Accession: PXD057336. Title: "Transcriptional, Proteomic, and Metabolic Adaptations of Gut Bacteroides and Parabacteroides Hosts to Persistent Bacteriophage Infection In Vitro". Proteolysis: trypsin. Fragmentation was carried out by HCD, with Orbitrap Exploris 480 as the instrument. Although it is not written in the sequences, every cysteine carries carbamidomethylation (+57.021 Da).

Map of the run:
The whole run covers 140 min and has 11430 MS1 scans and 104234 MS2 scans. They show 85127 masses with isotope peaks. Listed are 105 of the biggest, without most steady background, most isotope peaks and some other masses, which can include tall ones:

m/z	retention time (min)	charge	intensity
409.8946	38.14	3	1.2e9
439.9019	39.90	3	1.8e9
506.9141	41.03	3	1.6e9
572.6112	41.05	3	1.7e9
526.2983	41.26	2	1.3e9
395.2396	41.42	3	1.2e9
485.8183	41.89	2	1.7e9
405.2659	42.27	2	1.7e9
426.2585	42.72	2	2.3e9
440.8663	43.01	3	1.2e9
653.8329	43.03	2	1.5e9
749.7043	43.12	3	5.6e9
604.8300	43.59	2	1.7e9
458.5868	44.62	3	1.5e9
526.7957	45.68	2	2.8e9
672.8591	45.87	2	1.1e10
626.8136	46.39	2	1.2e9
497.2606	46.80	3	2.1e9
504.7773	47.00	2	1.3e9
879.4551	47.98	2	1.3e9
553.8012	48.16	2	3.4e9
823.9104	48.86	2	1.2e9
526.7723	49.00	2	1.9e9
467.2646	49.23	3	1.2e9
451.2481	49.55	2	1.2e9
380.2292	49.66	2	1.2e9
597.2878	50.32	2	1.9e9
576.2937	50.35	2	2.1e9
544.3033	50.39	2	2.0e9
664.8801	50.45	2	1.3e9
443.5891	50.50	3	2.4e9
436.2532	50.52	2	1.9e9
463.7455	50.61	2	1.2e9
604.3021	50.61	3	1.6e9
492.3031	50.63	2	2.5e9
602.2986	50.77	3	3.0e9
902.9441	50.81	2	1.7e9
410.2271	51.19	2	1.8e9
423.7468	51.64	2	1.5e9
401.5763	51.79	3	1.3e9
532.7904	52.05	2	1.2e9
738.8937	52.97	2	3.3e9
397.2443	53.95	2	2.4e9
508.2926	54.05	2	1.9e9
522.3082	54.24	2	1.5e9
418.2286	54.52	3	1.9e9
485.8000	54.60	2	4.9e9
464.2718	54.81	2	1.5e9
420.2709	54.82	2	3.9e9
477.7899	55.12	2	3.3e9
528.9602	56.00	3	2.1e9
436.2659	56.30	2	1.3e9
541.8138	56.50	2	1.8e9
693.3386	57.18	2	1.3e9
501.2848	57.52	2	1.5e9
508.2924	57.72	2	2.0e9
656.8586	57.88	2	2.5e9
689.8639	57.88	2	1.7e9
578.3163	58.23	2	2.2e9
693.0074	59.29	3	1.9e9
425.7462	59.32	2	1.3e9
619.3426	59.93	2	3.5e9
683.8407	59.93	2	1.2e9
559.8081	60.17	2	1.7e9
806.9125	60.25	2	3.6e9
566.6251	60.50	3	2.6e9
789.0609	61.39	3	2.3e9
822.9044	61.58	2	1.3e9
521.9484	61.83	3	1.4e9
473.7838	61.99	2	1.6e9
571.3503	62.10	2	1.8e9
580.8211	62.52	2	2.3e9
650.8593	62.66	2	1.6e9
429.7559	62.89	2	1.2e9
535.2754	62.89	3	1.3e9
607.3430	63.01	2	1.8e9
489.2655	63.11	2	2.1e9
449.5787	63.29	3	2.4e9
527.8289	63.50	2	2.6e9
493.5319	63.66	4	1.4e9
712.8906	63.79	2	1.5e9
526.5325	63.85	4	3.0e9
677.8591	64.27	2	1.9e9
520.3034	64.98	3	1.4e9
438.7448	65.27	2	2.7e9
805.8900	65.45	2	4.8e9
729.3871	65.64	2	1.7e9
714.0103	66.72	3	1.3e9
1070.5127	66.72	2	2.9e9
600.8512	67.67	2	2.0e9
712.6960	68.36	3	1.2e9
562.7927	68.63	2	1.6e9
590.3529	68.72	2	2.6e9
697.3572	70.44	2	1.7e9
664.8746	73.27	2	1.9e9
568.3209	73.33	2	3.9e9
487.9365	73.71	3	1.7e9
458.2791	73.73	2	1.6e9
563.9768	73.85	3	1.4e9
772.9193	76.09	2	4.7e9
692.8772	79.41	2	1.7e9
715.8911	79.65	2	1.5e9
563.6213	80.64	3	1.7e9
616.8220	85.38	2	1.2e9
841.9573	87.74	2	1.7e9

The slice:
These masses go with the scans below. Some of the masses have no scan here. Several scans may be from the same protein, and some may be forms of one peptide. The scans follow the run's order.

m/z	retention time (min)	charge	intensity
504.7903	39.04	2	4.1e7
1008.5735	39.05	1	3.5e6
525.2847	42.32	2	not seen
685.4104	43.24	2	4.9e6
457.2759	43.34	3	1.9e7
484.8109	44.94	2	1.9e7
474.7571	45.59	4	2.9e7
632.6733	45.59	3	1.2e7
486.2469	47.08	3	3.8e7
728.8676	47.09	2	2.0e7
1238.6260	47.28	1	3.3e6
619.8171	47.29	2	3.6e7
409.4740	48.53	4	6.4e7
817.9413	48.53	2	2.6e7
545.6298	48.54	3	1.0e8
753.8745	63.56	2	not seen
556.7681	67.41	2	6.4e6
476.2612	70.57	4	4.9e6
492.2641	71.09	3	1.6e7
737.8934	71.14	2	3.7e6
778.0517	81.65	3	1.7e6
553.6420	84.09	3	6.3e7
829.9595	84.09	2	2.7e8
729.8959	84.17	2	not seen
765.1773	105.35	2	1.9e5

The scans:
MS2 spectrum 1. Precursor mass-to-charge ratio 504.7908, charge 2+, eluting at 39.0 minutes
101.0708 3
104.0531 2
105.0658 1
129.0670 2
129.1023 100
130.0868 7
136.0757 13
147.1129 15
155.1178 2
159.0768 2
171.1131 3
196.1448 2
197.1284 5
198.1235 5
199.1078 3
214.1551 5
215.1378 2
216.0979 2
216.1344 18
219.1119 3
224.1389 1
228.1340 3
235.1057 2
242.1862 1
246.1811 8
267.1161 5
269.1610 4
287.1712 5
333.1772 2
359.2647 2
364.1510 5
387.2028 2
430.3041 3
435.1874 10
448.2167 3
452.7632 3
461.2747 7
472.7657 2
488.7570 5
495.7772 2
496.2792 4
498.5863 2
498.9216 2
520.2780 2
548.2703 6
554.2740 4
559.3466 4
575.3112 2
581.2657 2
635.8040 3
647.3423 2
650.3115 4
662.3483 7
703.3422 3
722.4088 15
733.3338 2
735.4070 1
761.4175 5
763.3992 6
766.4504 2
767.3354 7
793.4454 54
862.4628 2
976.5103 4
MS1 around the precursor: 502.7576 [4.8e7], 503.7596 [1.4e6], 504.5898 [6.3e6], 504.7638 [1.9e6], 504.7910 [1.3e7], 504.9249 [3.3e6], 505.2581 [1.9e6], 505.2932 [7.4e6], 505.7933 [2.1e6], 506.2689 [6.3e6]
Best candidate: SKAYEAIVK, 99%
Protein: DNA-directed RNA polymerase subunit beta (rpoB, A0A4Q5HJ40, Bacteroides intestinalis)
Peak annotations: 147.1129 is y1, 246.1811 is y2, 359.2647 is y3, 430.3041 is y4, 559.3466 is y5, 722.4088 is y6, 793.4454 is y7, 461.2747 is y8 2+, 216.1344 is b2, 287.1712 is b3, 650.3115 is b6, 763.3992 is b7, 862.4628 is b8, 129.1023 is y1-H2O, 130.0868 is y1-NH3, 452.7632 is y8-NH3 2+, 198.1235 is b2-H2O, 199.1078 is b2-NH3, 269.1610 is b3-H2O, 735.4070 is a7, 496.2792 is p-NH3 2+, 235.1057 is int. AY, 364.1510 is int. AYE, 435.1874 is int. AYEA, 136.0757 is imm(Y)
Likely also present: QIYMSQVSNKGEK/3 at m/z 504.59, with 333.1772 is y3, 575.3112 is y5, 662.3483 is y6, 761.4175 is y7, 976.5103 is y9

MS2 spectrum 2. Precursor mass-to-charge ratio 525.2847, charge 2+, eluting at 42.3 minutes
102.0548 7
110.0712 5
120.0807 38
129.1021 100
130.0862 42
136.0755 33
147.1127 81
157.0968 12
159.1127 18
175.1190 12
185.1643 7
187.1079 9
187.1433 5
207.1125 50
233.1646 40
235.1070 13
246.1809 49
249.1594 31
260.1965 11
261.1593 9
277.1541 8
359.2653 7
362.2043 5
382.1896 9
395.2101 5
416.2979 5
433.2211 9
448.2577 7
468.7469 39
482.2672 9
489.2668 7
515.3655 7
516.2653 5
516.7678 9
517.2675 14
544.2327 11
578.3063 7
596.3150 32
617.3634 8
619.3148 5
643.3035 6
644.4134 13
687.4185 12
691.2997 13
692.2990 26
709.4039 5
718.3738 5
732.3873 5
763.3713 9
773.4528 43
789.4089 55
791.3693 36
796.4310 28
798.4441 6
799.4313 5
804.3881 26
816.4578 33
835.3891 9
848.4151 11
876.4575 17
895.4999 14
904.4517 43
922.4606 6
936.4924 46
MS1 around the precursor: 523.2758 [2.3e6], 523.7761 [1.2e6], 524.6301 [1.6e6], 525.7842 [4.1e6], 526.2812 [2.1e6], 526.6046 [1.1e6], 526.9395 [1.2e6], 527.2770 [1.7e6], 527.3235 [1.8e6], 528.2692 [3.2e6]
Best candidate: IFGDKAGDVK, 99%
Protein: DNA-directed RNA polymerase subunit beta (rpoB, A0A4Q5HJ40, Bacteroides intestinalis)
Peak annotations: 147.1127 is y1, 246.1809 is y2, 489.2668 is y5, 617.3634 is y6, 732.3873 is y7, 789.4089 is y8, 395.2101 is y8 2+, 468.7469 is y9 2+, 261.1593 is b2, 804.3881 is b8, 129.1021 is y1-H2O, 130.0862 is y1-NH3, 233.1646 is a2, 516.7678 is p-NH3 2+, 120.0807 is imm(F)

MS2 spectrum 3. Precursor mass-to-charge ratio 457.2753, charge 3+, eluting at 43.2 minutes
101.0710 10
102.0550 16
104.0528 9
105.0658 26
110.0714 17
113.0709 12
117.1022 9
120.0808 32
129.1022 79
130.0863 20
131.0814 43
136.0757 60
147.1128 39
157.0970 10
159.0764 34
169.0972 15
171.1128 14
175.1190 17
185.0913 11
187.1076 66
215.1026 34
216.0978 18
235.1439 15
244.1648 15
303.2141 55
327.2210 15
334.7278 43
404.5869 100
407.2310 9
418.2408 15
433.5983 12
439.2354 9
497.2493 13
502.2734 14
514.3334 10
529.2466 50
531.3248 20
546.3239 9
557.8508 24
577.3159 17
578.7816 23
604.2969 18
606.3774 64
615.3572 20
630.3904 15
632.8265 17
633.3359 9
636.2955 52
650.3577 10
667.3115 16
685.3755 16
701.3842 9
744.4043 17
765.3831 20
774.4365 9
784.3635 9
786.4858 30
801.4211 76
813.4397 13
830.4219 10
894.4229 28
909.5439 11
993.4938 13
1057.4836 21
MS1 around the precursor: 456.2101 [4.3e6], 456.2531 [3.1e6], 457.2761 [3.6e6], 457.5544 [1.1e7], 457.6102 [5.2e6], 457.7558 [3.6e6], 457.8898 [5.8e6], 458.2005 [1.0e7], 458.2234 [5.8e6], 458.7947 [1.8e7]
Best candidate: ASPSLKGVVIDKR, 99%
Protein: DNA-directed RNA polymerase subunit beta (rpoB, A0A4Q5HJ40, Bacteroides intestinalis)
Peak annotations: 175.1190 is y1, 303.2141 is y2, 418.2408 is y3, 531.3248 is y4, 630.3904 is y5, 786.4858 is y7, 514.3334 is y9 2+, 557.8508 is y10 2+, 606.3774 is y11 2+, 404.5869 is y11 3+, 433.5983 is y12 3+, 159.0764 is b2, 131.0814 is a2
Likely also present: VDVYEDKDM[Oxidation]LK/3 at m/z 457.55, with 147.1128 is y1, 215.1026 is b2, 407.2310 is y3, 650.3577 is y5, 765.3831 is y6, 894.4229 is y7, 1057.4836 is y8

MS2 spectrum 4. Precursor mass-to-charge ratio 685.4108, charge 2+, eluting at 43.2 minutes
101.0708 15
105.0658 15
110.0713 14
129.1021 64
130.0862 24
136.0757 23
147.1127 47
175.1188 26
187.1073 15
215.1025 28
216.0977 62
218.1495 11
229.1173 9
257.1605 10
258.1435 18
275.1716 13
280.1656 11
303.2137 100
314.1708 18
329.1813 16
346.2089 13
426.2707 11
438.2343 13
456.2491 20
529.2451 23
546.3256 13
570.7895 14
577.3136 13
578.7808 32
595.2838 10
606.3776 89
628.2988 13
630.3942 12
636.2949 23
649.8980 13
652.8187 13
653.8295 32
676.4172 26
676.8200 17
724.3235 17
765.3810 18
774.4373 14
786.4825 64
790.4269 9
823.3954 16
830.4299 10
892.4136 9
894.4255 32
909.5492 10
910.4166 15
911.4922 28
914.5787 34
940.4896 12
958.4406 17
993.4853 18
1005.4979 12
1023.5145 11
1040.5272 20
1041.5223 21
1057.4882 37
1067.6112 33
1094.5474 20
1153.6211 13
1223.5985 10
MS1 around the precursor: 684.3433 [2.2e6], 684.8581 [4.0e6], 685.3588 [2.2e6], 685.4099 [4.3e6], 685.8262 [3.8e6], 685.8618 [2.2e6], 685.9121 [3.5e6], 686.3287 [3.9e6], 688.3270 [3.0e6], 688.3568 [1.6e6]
The same neutral mass as scan 3, in a different charge state and at about the same time. Shared peaks include scan 3's y1, y2, y5, y7 and y11 2+.
Best candidate: ASPSLKGVVIDKR, 99%
Protein: DNA-directed RNA polymerase subunit beta (rpoB, A0A4Q5HJ40, Bacteroides intestinalis)
Peak annotations: 175.1188 is y1, 303.2137 is y2, 630.3942 is y5, 786.4825 is y7, 914.5787 is y8, 606.3776 is y11 2+, 649.8980 is y12 2+, 456.2491 is b5, 1067.6112 is b11, 438.2343 is b5-H2O, 426.2707 is int. PSLK
Likely also present: VDVYEDKDM[Oxidation]LK/2 at m/z 685.83, with 147.1127 is y1, 215.1025 is b2, 314.1708 is b3, 765.3810 is y6, 894.4255 is y7, 1057.4882 is y8

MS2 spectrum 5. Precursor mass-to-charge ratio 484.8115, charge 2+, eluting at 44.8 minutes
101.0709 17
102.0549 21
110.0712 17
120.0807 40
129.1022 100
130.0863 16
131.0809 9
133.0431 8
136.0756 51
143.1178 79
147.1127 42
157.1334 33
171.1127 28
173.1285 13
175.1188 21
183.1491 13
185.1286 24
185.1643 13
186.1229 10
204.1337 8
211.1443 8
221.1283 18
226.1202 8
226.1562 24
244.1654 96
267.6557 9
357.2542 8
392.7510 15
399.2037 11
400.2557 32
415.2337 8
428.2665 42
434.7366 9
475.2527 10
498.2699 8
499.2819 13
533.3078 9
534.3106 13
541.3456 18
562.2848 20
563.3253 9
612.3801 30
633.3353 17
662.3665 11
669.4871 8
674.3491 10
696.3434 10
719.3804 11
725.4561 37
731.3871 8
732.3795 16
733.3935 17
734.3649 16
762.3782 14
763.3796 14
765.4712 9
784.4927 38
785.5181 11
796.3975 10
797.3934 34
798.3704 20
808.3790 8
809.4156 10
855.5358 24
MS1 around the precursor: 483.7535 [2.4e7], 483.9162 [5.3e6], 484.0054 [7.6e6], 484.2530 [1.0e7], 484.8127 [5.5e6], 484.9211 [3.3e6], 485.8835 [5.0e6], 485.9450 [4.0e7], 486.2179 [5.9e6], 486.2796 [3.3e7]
Best candidate: LADKALLPK, 99%
Protein: DNA-directed RNA polymerase subunit beta (rpoB, A0A4Q5HJ40, Bacteroides intestinalis)
Peak annotations: 147.1127 is y1, 244.1654 is y2, 357.2542 is y3, 784.4927 is y7, 392.7510 is y7 2+, 855.5358 is y8, 428.2665 is y8 2+, 185.1286 is b2, 499.2819 is b5, 612.3801 is b6, 725.4561 is b7, 129.1022 is y1-H2O, 130.0863 is y1-NH3, 226.1562 is y2-H2O, 157.1334 is a2

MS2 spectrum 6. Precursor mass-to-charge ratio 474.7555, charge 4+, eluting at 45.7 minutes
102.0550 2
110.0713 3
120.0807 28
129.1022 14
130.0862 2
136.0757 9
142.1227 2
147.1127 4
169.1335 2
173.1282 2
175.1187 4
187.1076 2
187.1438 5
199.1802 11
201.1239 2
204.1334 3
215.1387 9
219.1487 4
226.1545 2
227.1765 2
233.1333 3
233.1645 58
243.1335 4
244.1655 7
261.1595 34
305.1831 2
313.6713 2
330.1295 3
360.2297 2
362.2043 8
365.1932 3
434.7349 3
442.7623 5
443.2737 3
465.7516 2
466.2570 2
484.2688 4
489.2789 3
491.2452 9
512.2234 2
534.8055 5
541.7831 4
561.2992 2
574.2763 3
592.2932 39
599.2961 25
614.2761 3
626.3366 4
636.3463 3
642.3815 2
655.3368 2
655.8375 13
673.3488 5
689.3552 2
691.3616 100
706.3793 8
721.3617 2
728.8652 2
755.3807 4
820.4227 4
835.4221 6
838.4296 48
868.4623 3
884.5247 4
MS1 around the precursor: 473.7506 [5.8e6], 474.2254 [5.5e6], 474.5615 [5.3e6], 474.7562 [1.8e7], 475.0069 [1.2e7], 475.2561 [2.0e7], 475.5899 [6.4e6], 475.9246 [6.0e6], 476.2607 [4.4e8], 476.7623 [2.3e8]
Best candidate: ITPKGESDPSPEEKLLR, 90%
Protein: DNA-directed RNA polymerase subunit beta (rpoB, A0A4Q5HJ40, Bacteroides intestinalis)
Peak annotations: 175.1187 is y1, 884.5247 is y7, 442.7623 is y7 2+, 534.8055 is y9 2+, 728.8652 is y13 2+, 561.2992 is y15 3+, 215.1387 is b2, 187.1438 is a2, 614.2761 is int. PKGESD, 102.0550 is imm(E)
Likely also present: IIDDVLEHGKER/3 at m/z 475.26, with 227.1765 is b2, 489.2789 is y4, 626.3366 is y5, 755.3807 is y6, 868.4623 is y7

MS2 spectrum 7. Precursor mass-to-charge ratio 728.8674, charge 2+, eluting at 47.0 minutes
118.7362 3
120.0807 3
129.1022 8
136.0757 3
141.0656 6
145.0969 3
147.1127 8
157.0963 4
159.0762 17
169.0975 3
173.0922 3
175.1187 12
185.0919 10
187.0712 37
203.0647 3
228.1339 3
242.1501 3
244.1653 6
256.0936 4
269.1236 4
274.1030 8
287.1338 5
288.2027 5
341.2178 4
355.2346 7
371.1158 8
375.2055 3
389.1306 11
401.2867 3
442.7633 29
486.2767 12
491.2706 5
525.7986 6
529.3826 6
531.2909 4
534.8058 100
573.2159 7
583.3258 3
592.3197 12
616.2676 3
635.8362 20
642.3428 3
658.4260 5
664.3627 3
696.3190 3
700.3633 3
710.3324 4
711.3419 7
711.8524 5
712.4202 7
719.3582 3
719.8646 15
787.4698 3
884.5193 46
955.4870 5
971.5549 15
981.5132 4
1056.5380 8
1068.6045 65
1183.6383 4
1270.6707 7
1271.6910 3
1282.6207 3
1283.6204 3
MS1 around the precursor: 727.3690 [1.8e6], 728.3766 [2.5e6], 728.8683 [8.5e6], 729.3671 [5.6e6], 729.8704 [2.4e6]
Against scan 6, the neutral mass is about 439.27 Da lighter. Shared peaks include that scan's y1, y7, y7 2+ and y9 2+.
Best candidate: GESDPSPEEKLLR, 99%
Protein: DNA-directed RNA polymerase subunit beta (rpoB, A0A4Q5HJ40, Bacteroides intestinalis)
Peak annotations: 175.1187 is y1, 288.2027 is y2, 401.2867 is y3, 529.3826 is y4, 658.4260 is y5, 787.4698 is y6, 884.5193 is y7, 442.7633 is y7 2+, 971.5549 is y8, 486.2767 is y8 2+, 1068.6045 is y9, 534.8058 is y9 2+, 1183.6383 is y10, 592.3197 is y10 2+, 1270.6707 is y11, 635.8362 is y11 2+, 700.3633 is y12 2+, 187.0712 is b2, 274.1030 is b3, 389.1306 is b4, 573.2159 is b6, 1282.6207 is b12, 525.7986 is y9-H2O 2+, 256.0936 is b3-H2O, 371.1158 is b4-H2O, 159.0762 is a2, 719.8646 is p-H2O 2+, 157.0963 is int. PS-CO, 185.0919 is int. PS, 203.0647 is int. SD, 1283.6204 is b12 isotope

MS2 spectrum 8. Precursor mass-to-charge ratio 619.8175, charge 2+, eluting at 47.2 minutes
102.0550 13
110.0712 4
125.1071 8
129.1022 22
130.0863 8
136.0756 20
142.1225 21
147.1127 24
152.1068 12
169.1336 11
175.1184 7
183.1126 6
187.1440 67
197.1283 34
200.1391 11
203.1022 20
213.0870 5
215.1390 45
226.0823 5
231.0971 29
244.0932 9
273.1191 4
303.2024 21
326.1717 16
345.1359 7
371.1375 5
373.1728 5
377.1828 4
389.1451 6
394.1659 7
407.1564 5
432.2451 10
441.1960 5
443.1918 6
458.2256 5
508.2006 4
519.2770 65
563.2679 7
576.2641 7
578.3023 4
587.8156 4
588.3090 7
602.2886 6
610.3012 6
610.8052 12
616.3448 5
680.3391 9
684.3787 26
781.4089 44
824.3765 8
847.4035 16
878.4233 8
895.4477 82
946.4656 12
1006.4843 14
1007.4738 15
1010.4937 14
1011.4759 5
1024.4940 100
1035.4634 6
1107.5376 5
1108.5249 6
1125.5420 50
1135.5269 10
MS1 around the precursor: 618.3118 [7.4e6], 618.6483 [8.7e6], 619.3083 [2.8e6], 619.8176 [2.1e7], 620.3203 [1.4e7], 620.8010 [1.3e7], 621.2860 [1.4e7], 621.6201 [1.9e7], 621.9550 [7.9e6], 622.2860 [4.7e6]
Best candidate: LTENYVSEGVK, 99%
Protein: DNA-directed RNA polymerase subunit beta (rpoB, A0A4Q5HJ40, Bacteroides intestinalis)
Peak annotations: 147.1127 is y1, 303.2024 is y3, 432.2451 is y4, 519.2770 is y5, 781.4089 is y7, 895.4477 is y8, 1024.4940 is y9, 1125.5420 is y10, 215.1390 is b2, 458.2256 is b4, 129.1022 is y1-H2O, 130.0863 is y1-NH3, 878.4233 is y8-NH3, 1006.4843 is y9-H2O, 1007.4738 is y9-NH3, 1107.5376 is y10-H2O, 1108.5249 is y10-NH3, 197.1283 is b2-H2O, 326.1717 is b3-H2O, 441.1960 is b4-NH3, 187.1440 is a2, 610.8052 is p-H2O 2+, 203.1022 is int. TE-CO, 213.0870 is int. TE-H2O, 226.0823 is int. EN-H2O, 231.0971 is int. TE, 244.0932 is int. EN, 373.1728 is int. VSEG, 377.1828 is int. NYV, 389.1451 is int. ENY-H2O, 407.1564 is int. ENY, 508.2006 is int. TENY, 102.0550 is imm(E), 136.0756 is imm(Y)

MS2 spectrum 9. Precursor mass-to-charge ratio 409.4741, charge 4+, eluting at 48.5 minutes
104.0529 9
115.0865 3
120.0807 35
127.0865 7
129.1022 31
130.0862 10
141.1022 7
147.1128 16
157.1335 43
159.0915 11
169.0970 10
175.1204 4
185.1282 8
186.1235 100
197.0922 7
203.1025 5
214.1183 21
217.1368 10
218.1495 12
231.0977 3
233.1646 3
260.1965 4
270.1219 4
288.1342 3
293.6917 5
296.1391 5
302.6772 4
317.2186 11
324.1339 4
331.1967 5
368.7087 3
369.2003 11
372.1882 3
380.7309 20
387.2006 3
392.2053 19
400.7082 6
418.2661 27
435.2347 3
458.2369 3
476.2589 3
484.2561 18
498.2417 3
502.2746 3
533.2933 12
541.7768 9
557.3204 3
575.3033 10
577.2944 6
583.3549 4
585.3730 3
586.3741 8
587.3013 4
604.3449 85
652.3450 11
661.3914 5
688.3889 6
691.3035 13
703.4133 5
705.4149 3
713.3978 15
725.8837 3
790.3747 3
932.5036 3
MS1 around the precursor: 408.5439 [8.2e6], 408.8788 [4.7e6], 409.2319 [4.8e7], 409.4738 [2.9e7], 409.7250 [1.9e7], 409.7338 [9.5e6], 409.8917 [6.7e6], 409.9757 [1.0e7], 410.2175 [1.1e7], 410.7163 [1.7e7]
Best candidate: AIFGDKAGDVKDASLK, 99%
Protein: DNA-directed RNA polymerase subunit beta (rpoB, A0A4Q5HJ40, Bacteroides intestinalis)
Peak annotations: 147.1128 is y1, 260.1965 is y2, 418.2661 is y4, 533.2933 is y5, 661.3914 is y6, 331.1967 is y6 2+, 380.7309 is y7 2+, 932.5036 is y9, 502.2746 is y10 2+, 652.3450 is y13 2+, 435.2347 is y13 3+, 725.8837 is y14 2+, 484.2561 is y14 3+, 185.1282 is b2, 129.1022 is y1-H2O, 130.0862 is y1-NH3, 557.3204 is y11-H2O 2+, 372.1882 is b8-NH3 2+, 157.1335 is a2, 120.0807 is imm(F)

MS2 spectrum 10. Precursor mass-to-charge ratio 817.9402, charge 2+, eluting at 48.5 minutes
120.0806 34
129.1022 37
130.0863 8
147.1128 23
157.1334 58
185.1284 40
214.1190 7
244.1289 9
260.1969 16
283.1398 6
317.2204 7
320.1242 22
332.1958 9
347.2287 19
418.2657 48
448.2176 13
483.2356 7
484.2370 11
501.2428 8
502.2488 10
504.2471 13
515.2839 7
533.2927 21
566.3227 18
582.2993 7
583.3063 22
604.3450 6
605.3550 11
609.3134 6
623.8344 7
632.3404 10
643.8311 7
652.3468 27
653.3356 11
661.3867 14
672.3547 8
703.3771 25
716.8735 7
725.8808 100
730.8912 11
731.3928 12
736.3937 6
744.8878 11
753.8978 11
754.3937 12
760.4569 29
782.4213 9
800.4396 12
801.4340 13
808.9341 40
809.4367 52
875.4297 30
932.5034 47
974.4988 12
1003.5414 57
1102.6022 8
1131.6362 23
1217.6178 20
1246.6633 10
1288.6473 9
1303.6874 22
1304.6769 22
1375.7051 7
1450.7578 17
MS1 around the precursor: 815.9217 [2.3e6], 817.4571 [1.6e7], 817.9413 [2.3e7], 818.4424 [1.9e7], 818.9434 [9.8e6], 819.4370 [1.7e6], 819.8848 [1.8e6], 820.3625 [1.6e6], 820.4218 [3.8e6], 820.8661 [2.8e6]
Same neutral mass as scan 9, at another charge and at about the same time. The peaks in common include that scan's y1, y2, y4, y5, y6, y9, y13 2+ and y14 2+.
Best candidate: AIFGDKAGDVKDASLK, 99%
Protein: DNA-directed RNA polymerase subunit beta (rpoB, A0A4Q5HJ40, Bacteroides intestinalis)
Peak annotations: 147.1128 is y1, 260.1969 is y2, 347.2287 is y3, 418.2657 is y4, 533.2927 is y5, 661.3867 is y6, 760.4569 is y7, 932.5034 is y9, 1003.5414 is y10, 1131.6362 is y11, 566.3227 is y11 2+, 1246.6633 is y12, 623.8344 is y12 2+, 1303.6874 is y13, 652.3468 is y13 2+, 1450.7578 is y14, 725.8808 is y14 2+, 782.4213 is y15 2+, 185.1284 is b2, 332.1958 is b3, 504.2471 is b5, 632.3404 is b6, 703.3771 is b7, 875.4297 is b9, 974.4988 is b10, 1217.6178 is b12, 609.3134 is b12 2+, 1288.6473 is b13, 744.8878 is b15 2+, 129.1022 is y1-H2O, 130.0863 is y1-NH3, 515.2839 is y5-H2O, 643.8311 is y13-NH3 2+, 716.8735 is y14-H2O 2+, 157.1334 is a2, 604.3450 is a6, 808.9341 is p-H2O 2+, 244.1289 is int. DK, 320.1242 is int. FGD, 448.2176 is int. FGDK, 120.0806 is imm(F), 809.4367 is p-H2O 2+ isotope

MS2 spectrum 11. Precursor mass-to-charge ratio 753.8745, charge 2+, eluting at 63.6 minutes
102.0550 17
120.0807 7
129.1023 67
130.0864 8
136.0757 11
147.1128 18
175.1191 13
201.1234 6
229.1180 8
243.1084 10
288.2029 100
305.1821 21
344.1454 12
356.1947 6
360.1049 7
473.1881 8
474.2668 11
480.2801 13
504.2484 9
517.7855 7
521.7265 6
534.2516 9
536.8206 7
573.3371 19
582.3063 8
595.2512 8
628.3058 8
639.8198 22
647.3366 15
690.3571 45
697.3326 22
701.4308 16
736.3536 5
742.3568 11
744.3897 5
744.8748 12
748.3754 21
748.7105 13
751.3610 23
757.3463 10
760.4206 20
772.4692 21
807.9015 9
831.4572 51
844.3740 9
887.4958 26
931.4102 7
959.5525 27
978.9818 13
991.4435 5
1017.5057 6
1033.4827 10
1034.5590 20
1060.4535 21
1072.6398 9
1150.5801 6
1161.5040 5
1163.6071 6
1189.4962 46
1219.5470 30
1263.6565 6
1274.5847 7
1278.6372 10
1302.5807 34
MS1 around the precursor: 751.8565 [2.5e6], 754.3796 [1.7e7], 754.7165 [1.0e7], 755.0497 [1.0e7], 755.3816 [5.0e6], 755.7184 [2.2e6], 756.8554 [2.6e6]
Best candidate: IDDEFDAKVADLR, 99%
Protein: DNA-directed RNA polymerase subunit beta (rpoB, A0A4Q5HJ40, Bacteroides intestinalis)
Peak annotations: 175.1191 is y1, 288.2029 is y2, 474.2668 is y4, 573.3371 is y5, 701.4308 is y6, 772.4692 is y7, 887.4958 is y8, 1034.5590 is y9, 517.7855 is y9 2+, 1163.6071 is y10, 582.3063 is y10 2+, 1278.6372 is y11, 639.8198 is y11 2+, 697.3326 is y12 2+, 229.1180 is b2, 344.1454 is b3, 473.1881 is b4, 1033.4827 is b9, 1219.5470 is b11, 201.1234 is a2, 744.8748 is p-H2O 2+, 360.1049 is int. DDE, 102.0550 is imm(E), 120.0807 is imm(F)

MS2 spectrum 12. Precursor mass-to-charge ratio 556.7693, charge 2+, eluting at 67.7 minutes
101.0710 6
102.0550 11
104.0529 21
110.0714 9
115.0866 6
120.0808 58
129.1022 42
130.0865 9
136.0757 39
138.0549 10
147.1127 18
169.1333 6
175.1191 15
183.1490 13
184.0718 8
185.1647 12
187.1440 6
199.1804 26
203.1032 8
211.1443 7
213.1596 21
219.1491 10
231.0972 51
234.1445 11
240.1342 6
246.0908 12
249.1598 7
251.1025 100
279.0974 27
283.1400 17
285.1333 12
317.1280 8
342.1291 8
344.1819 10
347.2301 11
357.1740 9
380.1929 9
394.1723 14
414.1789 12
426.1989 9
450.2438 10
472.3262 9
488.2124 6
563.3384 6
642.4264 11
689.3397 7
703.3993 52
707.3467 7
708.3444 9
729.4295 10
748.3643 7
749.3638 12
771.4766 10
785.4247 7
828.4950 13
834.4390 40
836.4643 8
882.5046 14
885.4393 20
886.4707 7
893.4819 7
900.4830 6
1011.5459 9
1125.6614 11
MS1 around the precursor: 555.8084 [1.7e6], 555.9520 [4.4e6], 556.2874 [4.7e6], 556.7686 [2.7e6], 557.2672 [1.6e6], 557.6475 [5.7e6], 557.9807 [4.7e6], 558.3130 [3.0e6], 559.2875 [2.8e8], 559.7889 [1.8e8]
Best candidate: DYMGADIISK, 99%
Protein: DNA-directed RNA polymerase subunit beta (rpoB, A0A4Q5HJ40, Bacteroides intestinalis)
Peak annotations: 147.1127 is y1, 234.1445 is y2, 347.2301 is y3, 703.3993 is y7, 834.4390 is y8, 279.0974 is b2, 129.1022 is y1-H2O, 130.0865 is y1-NH3, 251.1025 is a2, 357.1740 is int. GADI, 104.0529 is imm(M), 136.0757 is imm(Y)

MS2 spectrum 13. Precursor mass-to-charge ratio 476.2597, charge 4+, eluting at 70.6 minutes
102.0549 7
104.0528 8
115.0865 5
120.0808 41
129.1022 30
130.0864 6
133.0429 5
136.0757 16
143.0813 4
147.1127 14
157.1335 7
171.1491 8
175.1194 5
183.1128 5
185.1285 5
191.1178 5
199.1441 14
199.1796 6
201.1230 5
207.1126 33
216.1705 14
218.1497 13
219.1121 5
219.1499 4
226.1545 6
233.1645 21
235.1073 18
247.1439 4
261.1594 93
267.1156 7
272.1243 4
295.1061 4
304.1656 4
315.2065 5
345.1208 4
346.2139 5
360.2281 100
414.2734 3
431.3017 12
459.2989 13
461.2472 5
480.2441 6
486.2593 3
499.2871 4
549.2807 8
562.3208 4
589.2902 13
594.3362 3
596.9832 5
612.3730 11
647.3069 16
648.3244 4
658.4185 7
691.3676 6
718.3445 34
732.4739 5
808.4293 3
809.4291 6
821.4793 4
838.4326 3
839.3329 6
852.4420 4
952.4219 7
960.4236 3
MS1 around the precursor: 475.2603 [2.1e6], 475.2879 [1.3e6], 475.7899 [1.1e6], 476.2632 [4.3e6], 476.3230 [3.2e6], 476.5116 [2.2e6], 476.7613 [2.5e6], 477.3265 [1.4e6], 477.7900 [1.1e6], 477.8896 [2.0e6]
Against scan 5, this peptide measures about 933.40 Da heavier. Recurring here: that scan's b2, b5, b6 and y1.
Best candidate: LADKALLPKIDDEFDAK, 99%
Protein: DNA-directed RNA polymerase subunit beta (rpoB, A0A4Q5HJ40, Bacteroides intestinalis)
Peak annotations: 147.1127 is y1, 218.1497 is y2, 480.2441 is y4, 839.3329 is y7, 952.4219 is y8, 589.2902 is y10 2+, 596.9832 is y16 3+, 185.1285 is b2, 499.2871 is b5, 612.3730 is b6, 129.1022 is y1-H2O, 130.0864 is y1-NH3, 201.1230 is y2-NH3, 157.1335 is a2, 102.0549 is imm(E), 120.0808 is imm(F)

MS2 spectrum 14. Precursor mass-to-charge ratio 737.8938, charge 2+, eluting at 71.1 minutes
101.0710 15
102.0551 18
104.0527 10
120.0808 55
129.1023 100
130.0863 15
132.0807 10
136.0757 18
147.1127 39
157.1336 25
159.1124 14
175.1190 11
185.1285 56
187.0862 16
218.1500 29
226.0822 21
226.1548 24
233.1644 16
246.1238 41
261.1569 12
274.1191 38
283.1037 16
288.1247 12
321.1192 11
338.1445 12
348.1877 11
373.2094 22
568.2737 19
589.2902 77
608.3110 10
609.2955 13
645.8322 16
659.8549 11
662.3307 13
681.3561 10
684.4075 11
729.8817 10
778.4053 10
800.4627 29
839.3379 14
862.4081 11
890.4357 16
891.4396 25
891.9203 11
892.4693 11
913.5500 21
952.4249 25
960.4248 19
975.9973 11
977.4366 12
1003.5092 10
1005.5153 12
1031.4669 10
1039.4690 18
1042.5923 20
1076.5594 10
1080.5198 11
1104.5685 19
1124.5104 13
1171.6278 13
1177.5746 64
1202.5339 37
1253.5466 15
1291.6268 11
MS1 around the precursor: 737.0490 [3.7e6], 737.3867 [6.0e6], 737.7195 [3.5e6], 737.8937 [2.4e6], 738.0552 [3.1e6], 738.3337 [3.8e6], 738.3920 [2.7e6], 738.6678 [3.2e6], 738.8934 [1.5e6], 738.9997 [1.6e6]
Relative to scan 13, this peptide measures about 427.24 Da lighter. The peaks in common include scan 13's y1, y2, y7, y8 and y10 2+.
Best candidate: ALLPKIDDEFDAK, 99%
Protein: DNA-directed RNA polymerase subunit beta (rpoB, A0A4Q5HJ40, Bacteroides intestinalis)
Peak annotations: 147.1127 is y1, 218.1500 is y2, 839.3379 is y7, 952.4249 is y8, 1080.5198 is y9, 1177.5746 is y10, 589.2902 is y10 2+, 645.8322 is y11 2+, 185.1285 is b2, 129.1023 is y1-H2O, 130.0863 is y1-NH3, 157.1336 is a2, 102.0551 is imm(E), 120.0808 is imm(F)

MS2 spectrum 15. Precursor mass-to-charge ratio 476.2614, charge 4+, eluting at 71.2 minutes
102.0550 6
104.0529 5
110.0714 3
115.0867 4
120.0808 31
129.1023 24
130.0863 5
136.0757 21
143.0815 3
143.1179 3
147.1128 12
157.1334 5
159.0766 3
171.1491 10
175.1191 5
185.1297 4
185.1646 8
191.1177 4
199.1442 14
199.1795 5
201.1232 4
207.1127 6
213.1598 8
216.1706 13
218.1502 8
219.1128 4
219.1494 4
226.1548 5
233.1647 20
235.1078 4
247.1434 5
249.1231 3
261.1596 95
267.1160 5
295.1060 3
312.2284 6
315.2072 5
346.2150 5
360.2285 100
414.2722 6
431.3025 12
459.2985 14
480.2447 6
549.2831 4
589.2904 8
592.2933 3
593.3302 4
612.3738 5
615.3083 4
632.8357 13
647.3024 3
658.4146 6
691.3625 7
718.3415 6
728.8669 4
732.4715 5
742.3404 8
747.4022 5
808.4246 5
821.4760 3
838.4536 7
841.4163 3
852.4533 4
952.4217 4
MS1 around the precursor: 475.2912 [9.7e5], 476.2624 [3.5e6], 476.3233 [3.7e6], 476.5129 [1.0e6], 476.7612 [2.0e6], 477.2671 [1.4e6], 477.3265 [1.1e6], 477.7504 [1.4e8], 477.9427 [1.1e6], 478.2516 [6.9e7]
The same precursor as scan 13. Recurring here: that scan's b2, b6, y1, y2, y4, y8 and y10 2+.
Best candidate: LADKALLPKIDDEFDAK, 90%
Protein: DNA-directed RNA polymerase subunit beta (rpoB, A0A4Q5HJ40, Bacteroides intestinalis)
Peak annotations: 147.1128 is y1, 218.1502 is y2, 480.2447 is y4, 952.4217 is y8, 589.2904 is y10 2+, 185.1297 is b2, 612.3738 is b6, 129.1023 is y1-H2O, 130.0863 is y1-NH3, 201.1232 is y2-NH3, 157.1334 is a2, 102.0550 is imm(E), 120.0808 is imm(F)

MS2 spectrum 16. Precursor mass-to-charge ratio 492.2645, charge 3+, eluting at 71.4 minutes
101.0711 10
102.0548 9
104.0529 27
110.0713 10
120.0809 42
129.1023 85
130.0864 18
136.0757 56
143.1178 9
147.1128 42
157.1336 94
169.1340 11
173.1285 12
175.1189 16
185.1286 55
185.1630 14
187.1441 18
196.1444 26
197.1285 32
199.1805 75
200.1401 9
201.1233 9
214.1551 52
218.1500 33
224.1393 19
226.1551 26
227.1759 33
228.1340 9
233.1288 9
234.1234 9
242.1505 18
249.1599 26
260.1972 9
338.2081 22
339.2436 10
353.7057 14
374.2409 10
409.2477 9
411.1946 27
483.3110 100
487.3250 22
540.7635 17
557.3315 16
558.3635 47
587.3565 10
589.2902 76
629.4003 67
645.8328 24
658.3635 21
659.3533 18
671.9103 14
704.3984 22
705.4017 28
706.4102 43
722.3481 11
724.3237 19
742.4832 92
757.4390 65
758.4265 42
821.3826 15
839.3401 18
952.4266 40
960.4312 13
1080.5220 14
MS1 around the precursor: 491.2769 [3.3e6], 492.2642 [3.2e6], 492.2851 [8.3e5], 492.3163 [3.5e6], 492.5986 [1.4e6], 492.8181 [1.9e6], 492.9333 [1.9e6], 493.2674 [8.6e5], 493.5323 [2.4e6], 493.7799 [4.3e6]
Same neutral mass as scan 14, in a different charge state and at about the same time. Recurring here: that scan's b2, y1, y2, y7, y8, y9, y10 2+ and y11 2+.
Best candidate: ALLPKIDDEFDAK, 99%
Protein: DNA-directed RNA polymerase subunit beta (rpoB, A0A4Q5HJ40, Bacteroides intestinalis)
Peak annotations: 147.1128 is y1, 218.1500 is y2, 839.3401 is y7, 952.4266 is y8, 1080.5220 is y9, 540.7635 is y9 2+, 589.2902 is y10 2+, 645.8328 is y11 2+, 185.1286 is b2, 129.1023 is y1-H2O, 130.0864 is y1-NH3, 200.1401 is y2-H2O, 201.1233 is y2-NH3, 157.1336 is a2, 102.0548 is imm(E), 120.0809 is imm(F)
Likely also present: QILAALNIK/2 at m/z 492.32, with 242.1505 is b2, 260.1972 is y2, 374.2409 is y3, 487.3250 is y4, 558.3635 is y5, 629.4003 is y6, 742.4832 is y7

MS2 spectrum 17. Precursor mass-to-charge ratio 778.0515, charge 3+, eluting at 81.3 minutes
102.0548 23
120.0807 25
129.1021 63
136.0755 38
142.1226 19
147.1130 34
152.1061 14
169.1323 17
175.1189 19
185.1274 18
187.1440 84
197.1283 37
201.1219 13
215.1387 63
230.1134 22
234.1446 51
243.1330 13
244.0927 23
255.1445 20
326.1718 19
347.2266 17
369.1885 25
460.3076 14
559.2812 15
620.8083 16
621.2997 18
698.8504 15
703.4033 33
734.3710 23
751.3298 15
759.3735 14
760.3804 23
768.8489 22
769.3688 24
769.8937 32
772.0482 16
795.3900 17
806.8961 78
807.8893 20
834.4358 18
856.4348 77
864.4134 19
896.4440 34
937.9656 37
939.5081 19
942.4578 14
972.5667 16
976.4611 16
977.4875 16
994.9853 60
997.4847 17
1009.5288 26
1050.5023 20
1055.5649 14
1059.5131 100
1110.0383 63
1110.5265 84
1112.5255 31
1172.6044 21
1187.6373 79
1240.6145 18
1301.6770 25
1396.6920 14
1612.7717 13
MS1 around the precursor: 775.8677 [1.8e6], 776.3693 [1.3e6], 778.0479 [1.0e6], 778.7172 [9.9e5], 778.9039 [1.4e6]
Against scan 8, the neutral mass is about 1093.51 Da heavier. The peaks in common include that scan's b2 and y1. Shifted by that mass: that scan's y3 to 1396.6920 (y13 here), y5 to 1612.7717 (y15 here).
Best candidate: LTENYVSEGVKDYMGADIISK, 99%
Protein: DNA-directed RNA polymerase subunit beta (rpoB, A0A4Q5HJ40, Bacteroides intestinalis)
Peak annotations: 147.1130 is y1, 234.1446 is y2, 347.2266 is y3, 460.3076 is y4, 703.4033 is y7, 834.4358 is y8, 997.4847 is y9, 1112.5255 is y10, 1240.6145 is y11, 620.8083 is y11 2+, 1396.6920 is y13, 698.8504 is y13 2+, 1612.7717 is y15, 806.8961 is y15 2+, 856.4348 is y16 2+, 937.9656 is y17 2+, 994.9853 is y18 2+, 1059.5131 is y19 2+, 1110.0383 is y20 2+, 215.1387 is b2, 621.2997 is b5, 129.1021 is y1-H2O, 1050.5023 is y19-H2O 2+, 197.1283 is b2-H2O, 326.1718 is b3-H2O, 187.1440 is a2, 772.0482 is p-H2O 3+, 201.1219 is int. IS, 244.0927 is int. EN, 102.0548 is imm(E), 136.0755 is imm(Y)

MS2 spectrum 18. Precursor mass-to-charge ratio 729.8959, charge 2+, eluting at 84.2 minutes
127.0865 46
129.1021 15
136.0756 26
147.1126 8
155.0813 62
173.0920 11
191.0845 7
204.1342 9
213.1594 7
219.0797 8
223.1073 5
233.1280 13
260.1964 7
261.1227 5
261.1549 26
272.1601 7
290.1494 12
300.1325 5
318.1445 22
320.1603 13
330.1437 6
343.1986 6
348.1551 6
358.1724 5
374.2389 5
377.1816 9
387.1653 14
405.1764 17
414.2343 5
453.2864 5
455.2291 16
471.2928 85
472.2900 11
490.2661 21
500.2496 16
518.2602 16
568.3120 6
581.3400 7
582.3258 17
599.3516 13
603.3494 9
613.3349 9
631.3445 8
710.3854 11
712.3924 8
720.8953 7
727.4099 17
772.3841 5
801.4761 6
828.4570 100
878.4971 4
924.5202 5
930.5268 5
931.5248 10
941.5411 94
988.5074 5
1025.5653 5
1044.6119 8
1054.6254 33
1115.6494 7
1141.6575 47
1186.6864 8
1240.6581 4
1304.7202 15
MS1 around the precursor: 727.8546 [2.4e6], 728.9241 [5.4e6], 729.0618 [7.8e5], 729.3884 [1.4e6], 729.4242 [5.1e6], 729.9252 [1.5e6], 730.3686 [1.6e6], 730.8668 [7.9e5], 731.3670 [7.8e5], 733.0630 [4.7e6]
Best candidate: GPYSLITQQPLGGK, 90%
Protein: DNA-directed RNA polymerase subunit beta (rpoB, A0A4Q5HJ40, Bacteroides intestinalis)
Peak annotations: 147.1126 is y1, 204.1342 is y2, 261.1549 is y3, 374.2389 is y4, 471.2928 is y5, 599.3516 is y6, 727.4099 is y7, 828.4570 is y8, 941.5411 is y9, 1054.6254 is y10, 1141.6575 is y11, 1304.7202 is y12, 155.0813 is b2, 318.1445 is b3, 405.1764 is b4, 518.2602 is b5, 631.3445 is b6, 988.5074 is b9, 129.1021 is y1-H2O, 582.3258 is y6-NH3, 710.3854 is y7-NH3, 924.5202 is y9-NH3, 300.1325 is b3-H2O, 387.1653 is b4-H2O, 500.2496 is b5-H2O, 613.3349 is b6-H2O, 127.0865 is a2, 290.1494 is a3, 377.1816 is a4, 490.2661 is a5, 603.3494 is a6, 720.8953 is p-H2O 2+, 233.1280 is int. PY-CO, 261.1227 is int. PY, 330.1437 is int. PYS-H2O, 343.1986 is int. ITQ, 348.1551 is int. PYS, 358.1724 is int. TQQ, 136.0756 is imm(Y)

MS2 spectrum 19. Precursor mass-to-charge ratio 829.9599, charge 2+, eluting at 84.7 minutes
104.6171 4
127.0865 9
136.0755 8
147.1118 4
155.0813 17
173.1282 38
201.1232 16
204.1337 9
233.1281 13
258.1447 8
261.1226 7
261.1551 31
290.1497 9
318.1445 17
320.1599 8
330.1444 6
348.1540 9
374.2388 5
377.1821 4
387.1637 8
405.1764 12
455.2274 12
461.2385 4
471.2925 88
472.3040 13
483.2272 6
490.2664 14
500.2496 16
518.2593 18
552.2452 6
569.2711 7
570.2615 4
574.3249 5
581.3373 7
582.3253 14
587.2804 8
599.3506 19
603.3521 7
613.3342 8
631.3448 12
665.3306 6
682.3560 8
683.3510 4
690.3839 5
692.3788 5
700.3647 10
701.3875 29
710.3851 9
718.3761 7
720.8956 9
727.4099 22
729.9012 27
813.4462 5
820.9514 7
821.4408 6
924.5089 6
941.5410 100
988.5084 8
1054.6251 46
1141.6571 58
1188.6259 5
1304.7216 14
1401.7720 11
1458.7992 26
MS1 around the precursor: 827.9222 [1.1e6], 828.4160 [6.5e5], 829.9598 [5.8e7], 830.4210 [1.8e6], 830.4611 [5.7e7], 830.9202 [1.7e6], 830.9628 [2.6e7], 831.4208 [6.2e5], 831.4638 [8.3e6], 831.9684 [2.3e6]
Compared with scan 18, the neutral mass is about 200.13 Da heavier. Recurring here: that scan's y4, y5, y6, y7, y9, y10, y11 and y12. Shifted by that mass: scan 18's b3 to 518.2593 (b5 here), b5 to 718.3761 (b7 here), b9 to 1188.6259 (b11 here).
Best candidate: SIGPYSLITQQPLGGK, 99%
Protein: DNA-directed RNA polymerase subunit beta (rpoB, A0A4Q5HJ40, Bacteroides intestinalis)
Peak annotations: 147.1118 is y1, 204.1337 is y2, 261.1551 is y3, 374.2388 is y4, 471.2925 is y5, 599.3506 is y6, 727.4099 is y7, 941.5410 is y9, 1054.6251 is y10, 1141.6571 is y11, 1304.7216 is y12, 1401.7720 is y13, 701.3875 is y13 2+, 1458.7992 is y14, 729.9012 is y14 2+, 201.1232 is b2, 258.1447 is b3, 518.2593 is b5, 718.3761 is b7, 1188.6259 is b11, 582.3253 is y6-NH3, 710.3851 is y7-NH3, 924.5089 is y9-NH3, 692.3788 is y13-H2O 2+, 720.8956 is y14-H2O 2+, 500.2496 is b5-H2O, 587.2804 is b6-H2O, 700.3647 is b7-H2O, 813.4462 is b8-H2O, 173.1282 is a2, 490.2664 is a5, 690.3839 is a7, 820.9514 is p-H2O 2+, 821.4408 is p-NH3 2+, 127.0865 is int. GP-CO, 155.0813 is int. GP, 233.1281 is int. PY-CO, 261.1226 is int. PY, 318.1445 is int. GPY, 330.1444 is int. PYS-H2O, 348.1540 is int. PYS, 405.1764 is int. GPYS, 455.2274 is int. TQQP, 461.2385 is int. PYSL, 574.3249 is int. PYSLI, 136.0755 is imm(Y)

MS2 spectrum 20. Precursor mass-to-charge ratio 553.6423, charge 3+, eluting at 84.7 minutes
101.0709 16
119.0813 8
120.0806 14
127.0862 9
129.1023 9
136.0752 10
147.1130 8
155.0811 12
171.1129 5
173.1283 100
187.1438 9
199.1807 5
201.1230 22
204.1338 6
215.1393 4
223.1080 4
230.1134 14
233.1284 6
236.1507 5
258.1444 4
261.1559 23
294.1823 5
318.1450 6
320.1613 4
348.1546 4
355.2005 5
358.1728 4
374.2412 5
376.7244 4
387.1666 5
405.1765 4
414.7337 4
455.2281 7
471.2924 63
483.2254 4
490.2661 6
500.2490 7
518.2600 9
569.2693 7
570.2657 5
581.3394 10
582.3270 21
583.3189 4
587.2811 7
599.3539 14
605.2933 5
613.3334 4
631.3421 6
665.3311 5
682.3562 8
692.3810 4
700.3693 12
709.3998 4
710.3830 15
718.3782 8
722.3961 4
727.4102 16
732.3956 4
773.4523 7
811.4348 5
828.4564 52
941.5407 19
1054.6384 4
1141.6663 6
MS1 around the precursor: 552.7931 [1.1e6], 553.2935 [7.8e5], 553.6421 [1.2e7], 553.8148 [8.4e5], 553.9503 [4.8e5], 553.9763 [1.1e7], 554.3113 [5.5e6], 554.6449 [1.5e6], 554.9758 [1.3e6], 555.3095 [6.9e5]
Same neutral mass as scan 19, at another charge and at about the same time. Recurring here: scan 19's y3, y4, y5, y6, y7, y9, y10 and y11.
Best candidate: SIGPYSLITQQPLGGK, 99%
Protein: DNA-directed RNA polymerase subunit beta (rpoB, A0A4Q5HJ40, Bacteroides intestinalis)
Peak annotations: 147.1130 is y1, 204.1338 is y2, 261.1559 is y3, 374.2412 is y4, 471.2924 is y5, 236.1507 is y5 2+, 599.3539 is y6, 727.4102 is y7, 828.4564 is y8, 414.7337 is y8 2+, 941.5407 is y9, 1054.6384 is y10, 1141.6663 is y11, 201.1230 is b2, 258.1444 is b3, 355.2005 is b4, 518.2600 is b5, 605.2933 is b6, 718.3782 is b7, 129.1023 is y1-H2O, 582.3270 is y6-NH3, 710.3830 is y7-NH3, 811.4348 is y8-NH3, 692.3810 is y13-H2O 2+, 500.2490 is b5-H2O, 587.2811 is b6-H2O, 700.3693 is b7-H2O, 173.1283 is a2, 490.2661 is a5, 127.0862 is int. GP-CO, 155.0811 is int. GP, 171.1129 is int. IG, 187.1438 is int. IT-CO, 215.1393 is int. IT, 230.1134 is int. TQ, 318.1450 is int. GPY, 348.1546 is int. PYS, 358.1728 is int. TQQ, 405.1765 is int. GPYS, 455.2281 is int. TQQP, 101.0709 is imm(Q), 136.0752 is imm(Y)

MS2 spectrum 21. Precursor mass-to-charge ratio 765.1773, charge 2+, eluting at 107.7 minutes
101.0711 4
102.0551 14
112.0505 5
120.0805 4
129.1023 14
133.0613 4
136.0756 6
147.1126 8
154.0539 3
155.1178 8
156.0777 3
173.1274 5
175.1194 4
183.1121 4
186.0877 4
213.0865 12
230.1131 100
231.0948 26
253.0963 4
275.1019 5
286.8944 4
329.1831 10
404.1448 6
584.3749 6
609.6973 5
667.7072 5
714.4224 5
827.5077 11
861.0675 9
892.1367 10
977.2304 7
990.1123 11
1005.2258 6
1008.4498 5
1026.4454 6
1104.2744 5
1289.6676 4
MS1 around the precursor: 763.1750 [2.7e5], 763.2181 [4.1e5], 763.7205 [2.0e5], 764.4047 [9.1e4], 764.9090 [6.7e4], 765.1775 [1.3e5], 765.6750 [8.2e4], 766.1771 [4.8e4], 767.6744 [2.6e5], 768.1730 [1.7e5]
Best candidate: no confident match

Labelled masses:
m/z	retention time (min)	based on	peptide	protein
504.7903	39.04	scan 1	SKAYEAIVK	rpoB
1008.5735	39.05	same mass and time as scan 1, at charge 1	SKAYEAIVK	rpoB
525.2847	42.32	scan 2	IFGDKAGDVK	rpoB
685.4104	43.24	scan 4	ASPSLKGVVIDKR	rpoB
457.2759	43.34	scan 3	ASPSLKGVVIDKR	rpoB
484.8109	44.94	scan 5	LADKALLPK	rpoB
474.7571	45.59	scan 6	ITPKGESDPSPEEKLLR	rpoB
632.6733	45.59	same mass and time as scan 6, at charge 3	ITPKGESDPSPEEKLLR	rpoB
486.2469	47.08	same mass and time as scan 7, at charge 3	GESDPSPEEKLLR	rpoB
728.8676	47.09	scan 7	GESDPSPEEKLLR	rpoB
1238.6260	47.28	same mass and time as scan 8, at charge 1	LTENYVSEGVK	rpoB
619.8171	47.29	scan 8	LTENYVSEGVK	rpoB
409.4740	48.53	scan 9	AIFGDKAGDVKDASLK	rpoB
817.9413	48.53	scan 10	AIFGDKAGDVKDASLK	rpoB
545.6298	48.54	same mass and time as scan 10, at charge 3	AIFGDKAGDVKDASLK	rpoB
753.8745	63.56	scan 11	IDDEFDAKVADLR	rpoB
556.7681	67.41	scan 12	DYMGADIISK	rpoB
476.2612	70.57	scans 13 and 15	LADKALLPKIDDEFDAK	rpoB
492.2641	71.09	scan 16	ALLPKIDDEFDAK	rpoB
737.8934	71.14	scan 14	ALLPKIDDEFDAK	rpoB
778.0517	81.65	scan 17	LTENYVSEGVKDYMGADIISK	rpoB
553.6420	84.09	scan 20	SIGPYSLITQQPLGGK	rpoB
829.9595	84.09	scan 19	SIGPYSLITQQPLGGK	rpoB
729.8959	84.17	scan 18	GPYSLITQQPLGGK	rpoB
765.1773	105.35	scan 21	unknown	-

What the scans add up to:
- Scans 1, 2, 3, 4, 5, 6, 7, 8, 9, 10, 11, 12, 13, 14, 15, 16, 17, 18, 19 and 20: 15 peptides of DNA-directed RNA polymerase subunit beta (rpoB, A0A4Q5HJ40, Bacteroides intestinalis). These scans cover residues 854-899, 912-933, 943-963, 1177-1192 and 1232-1240 of its 1270 residues.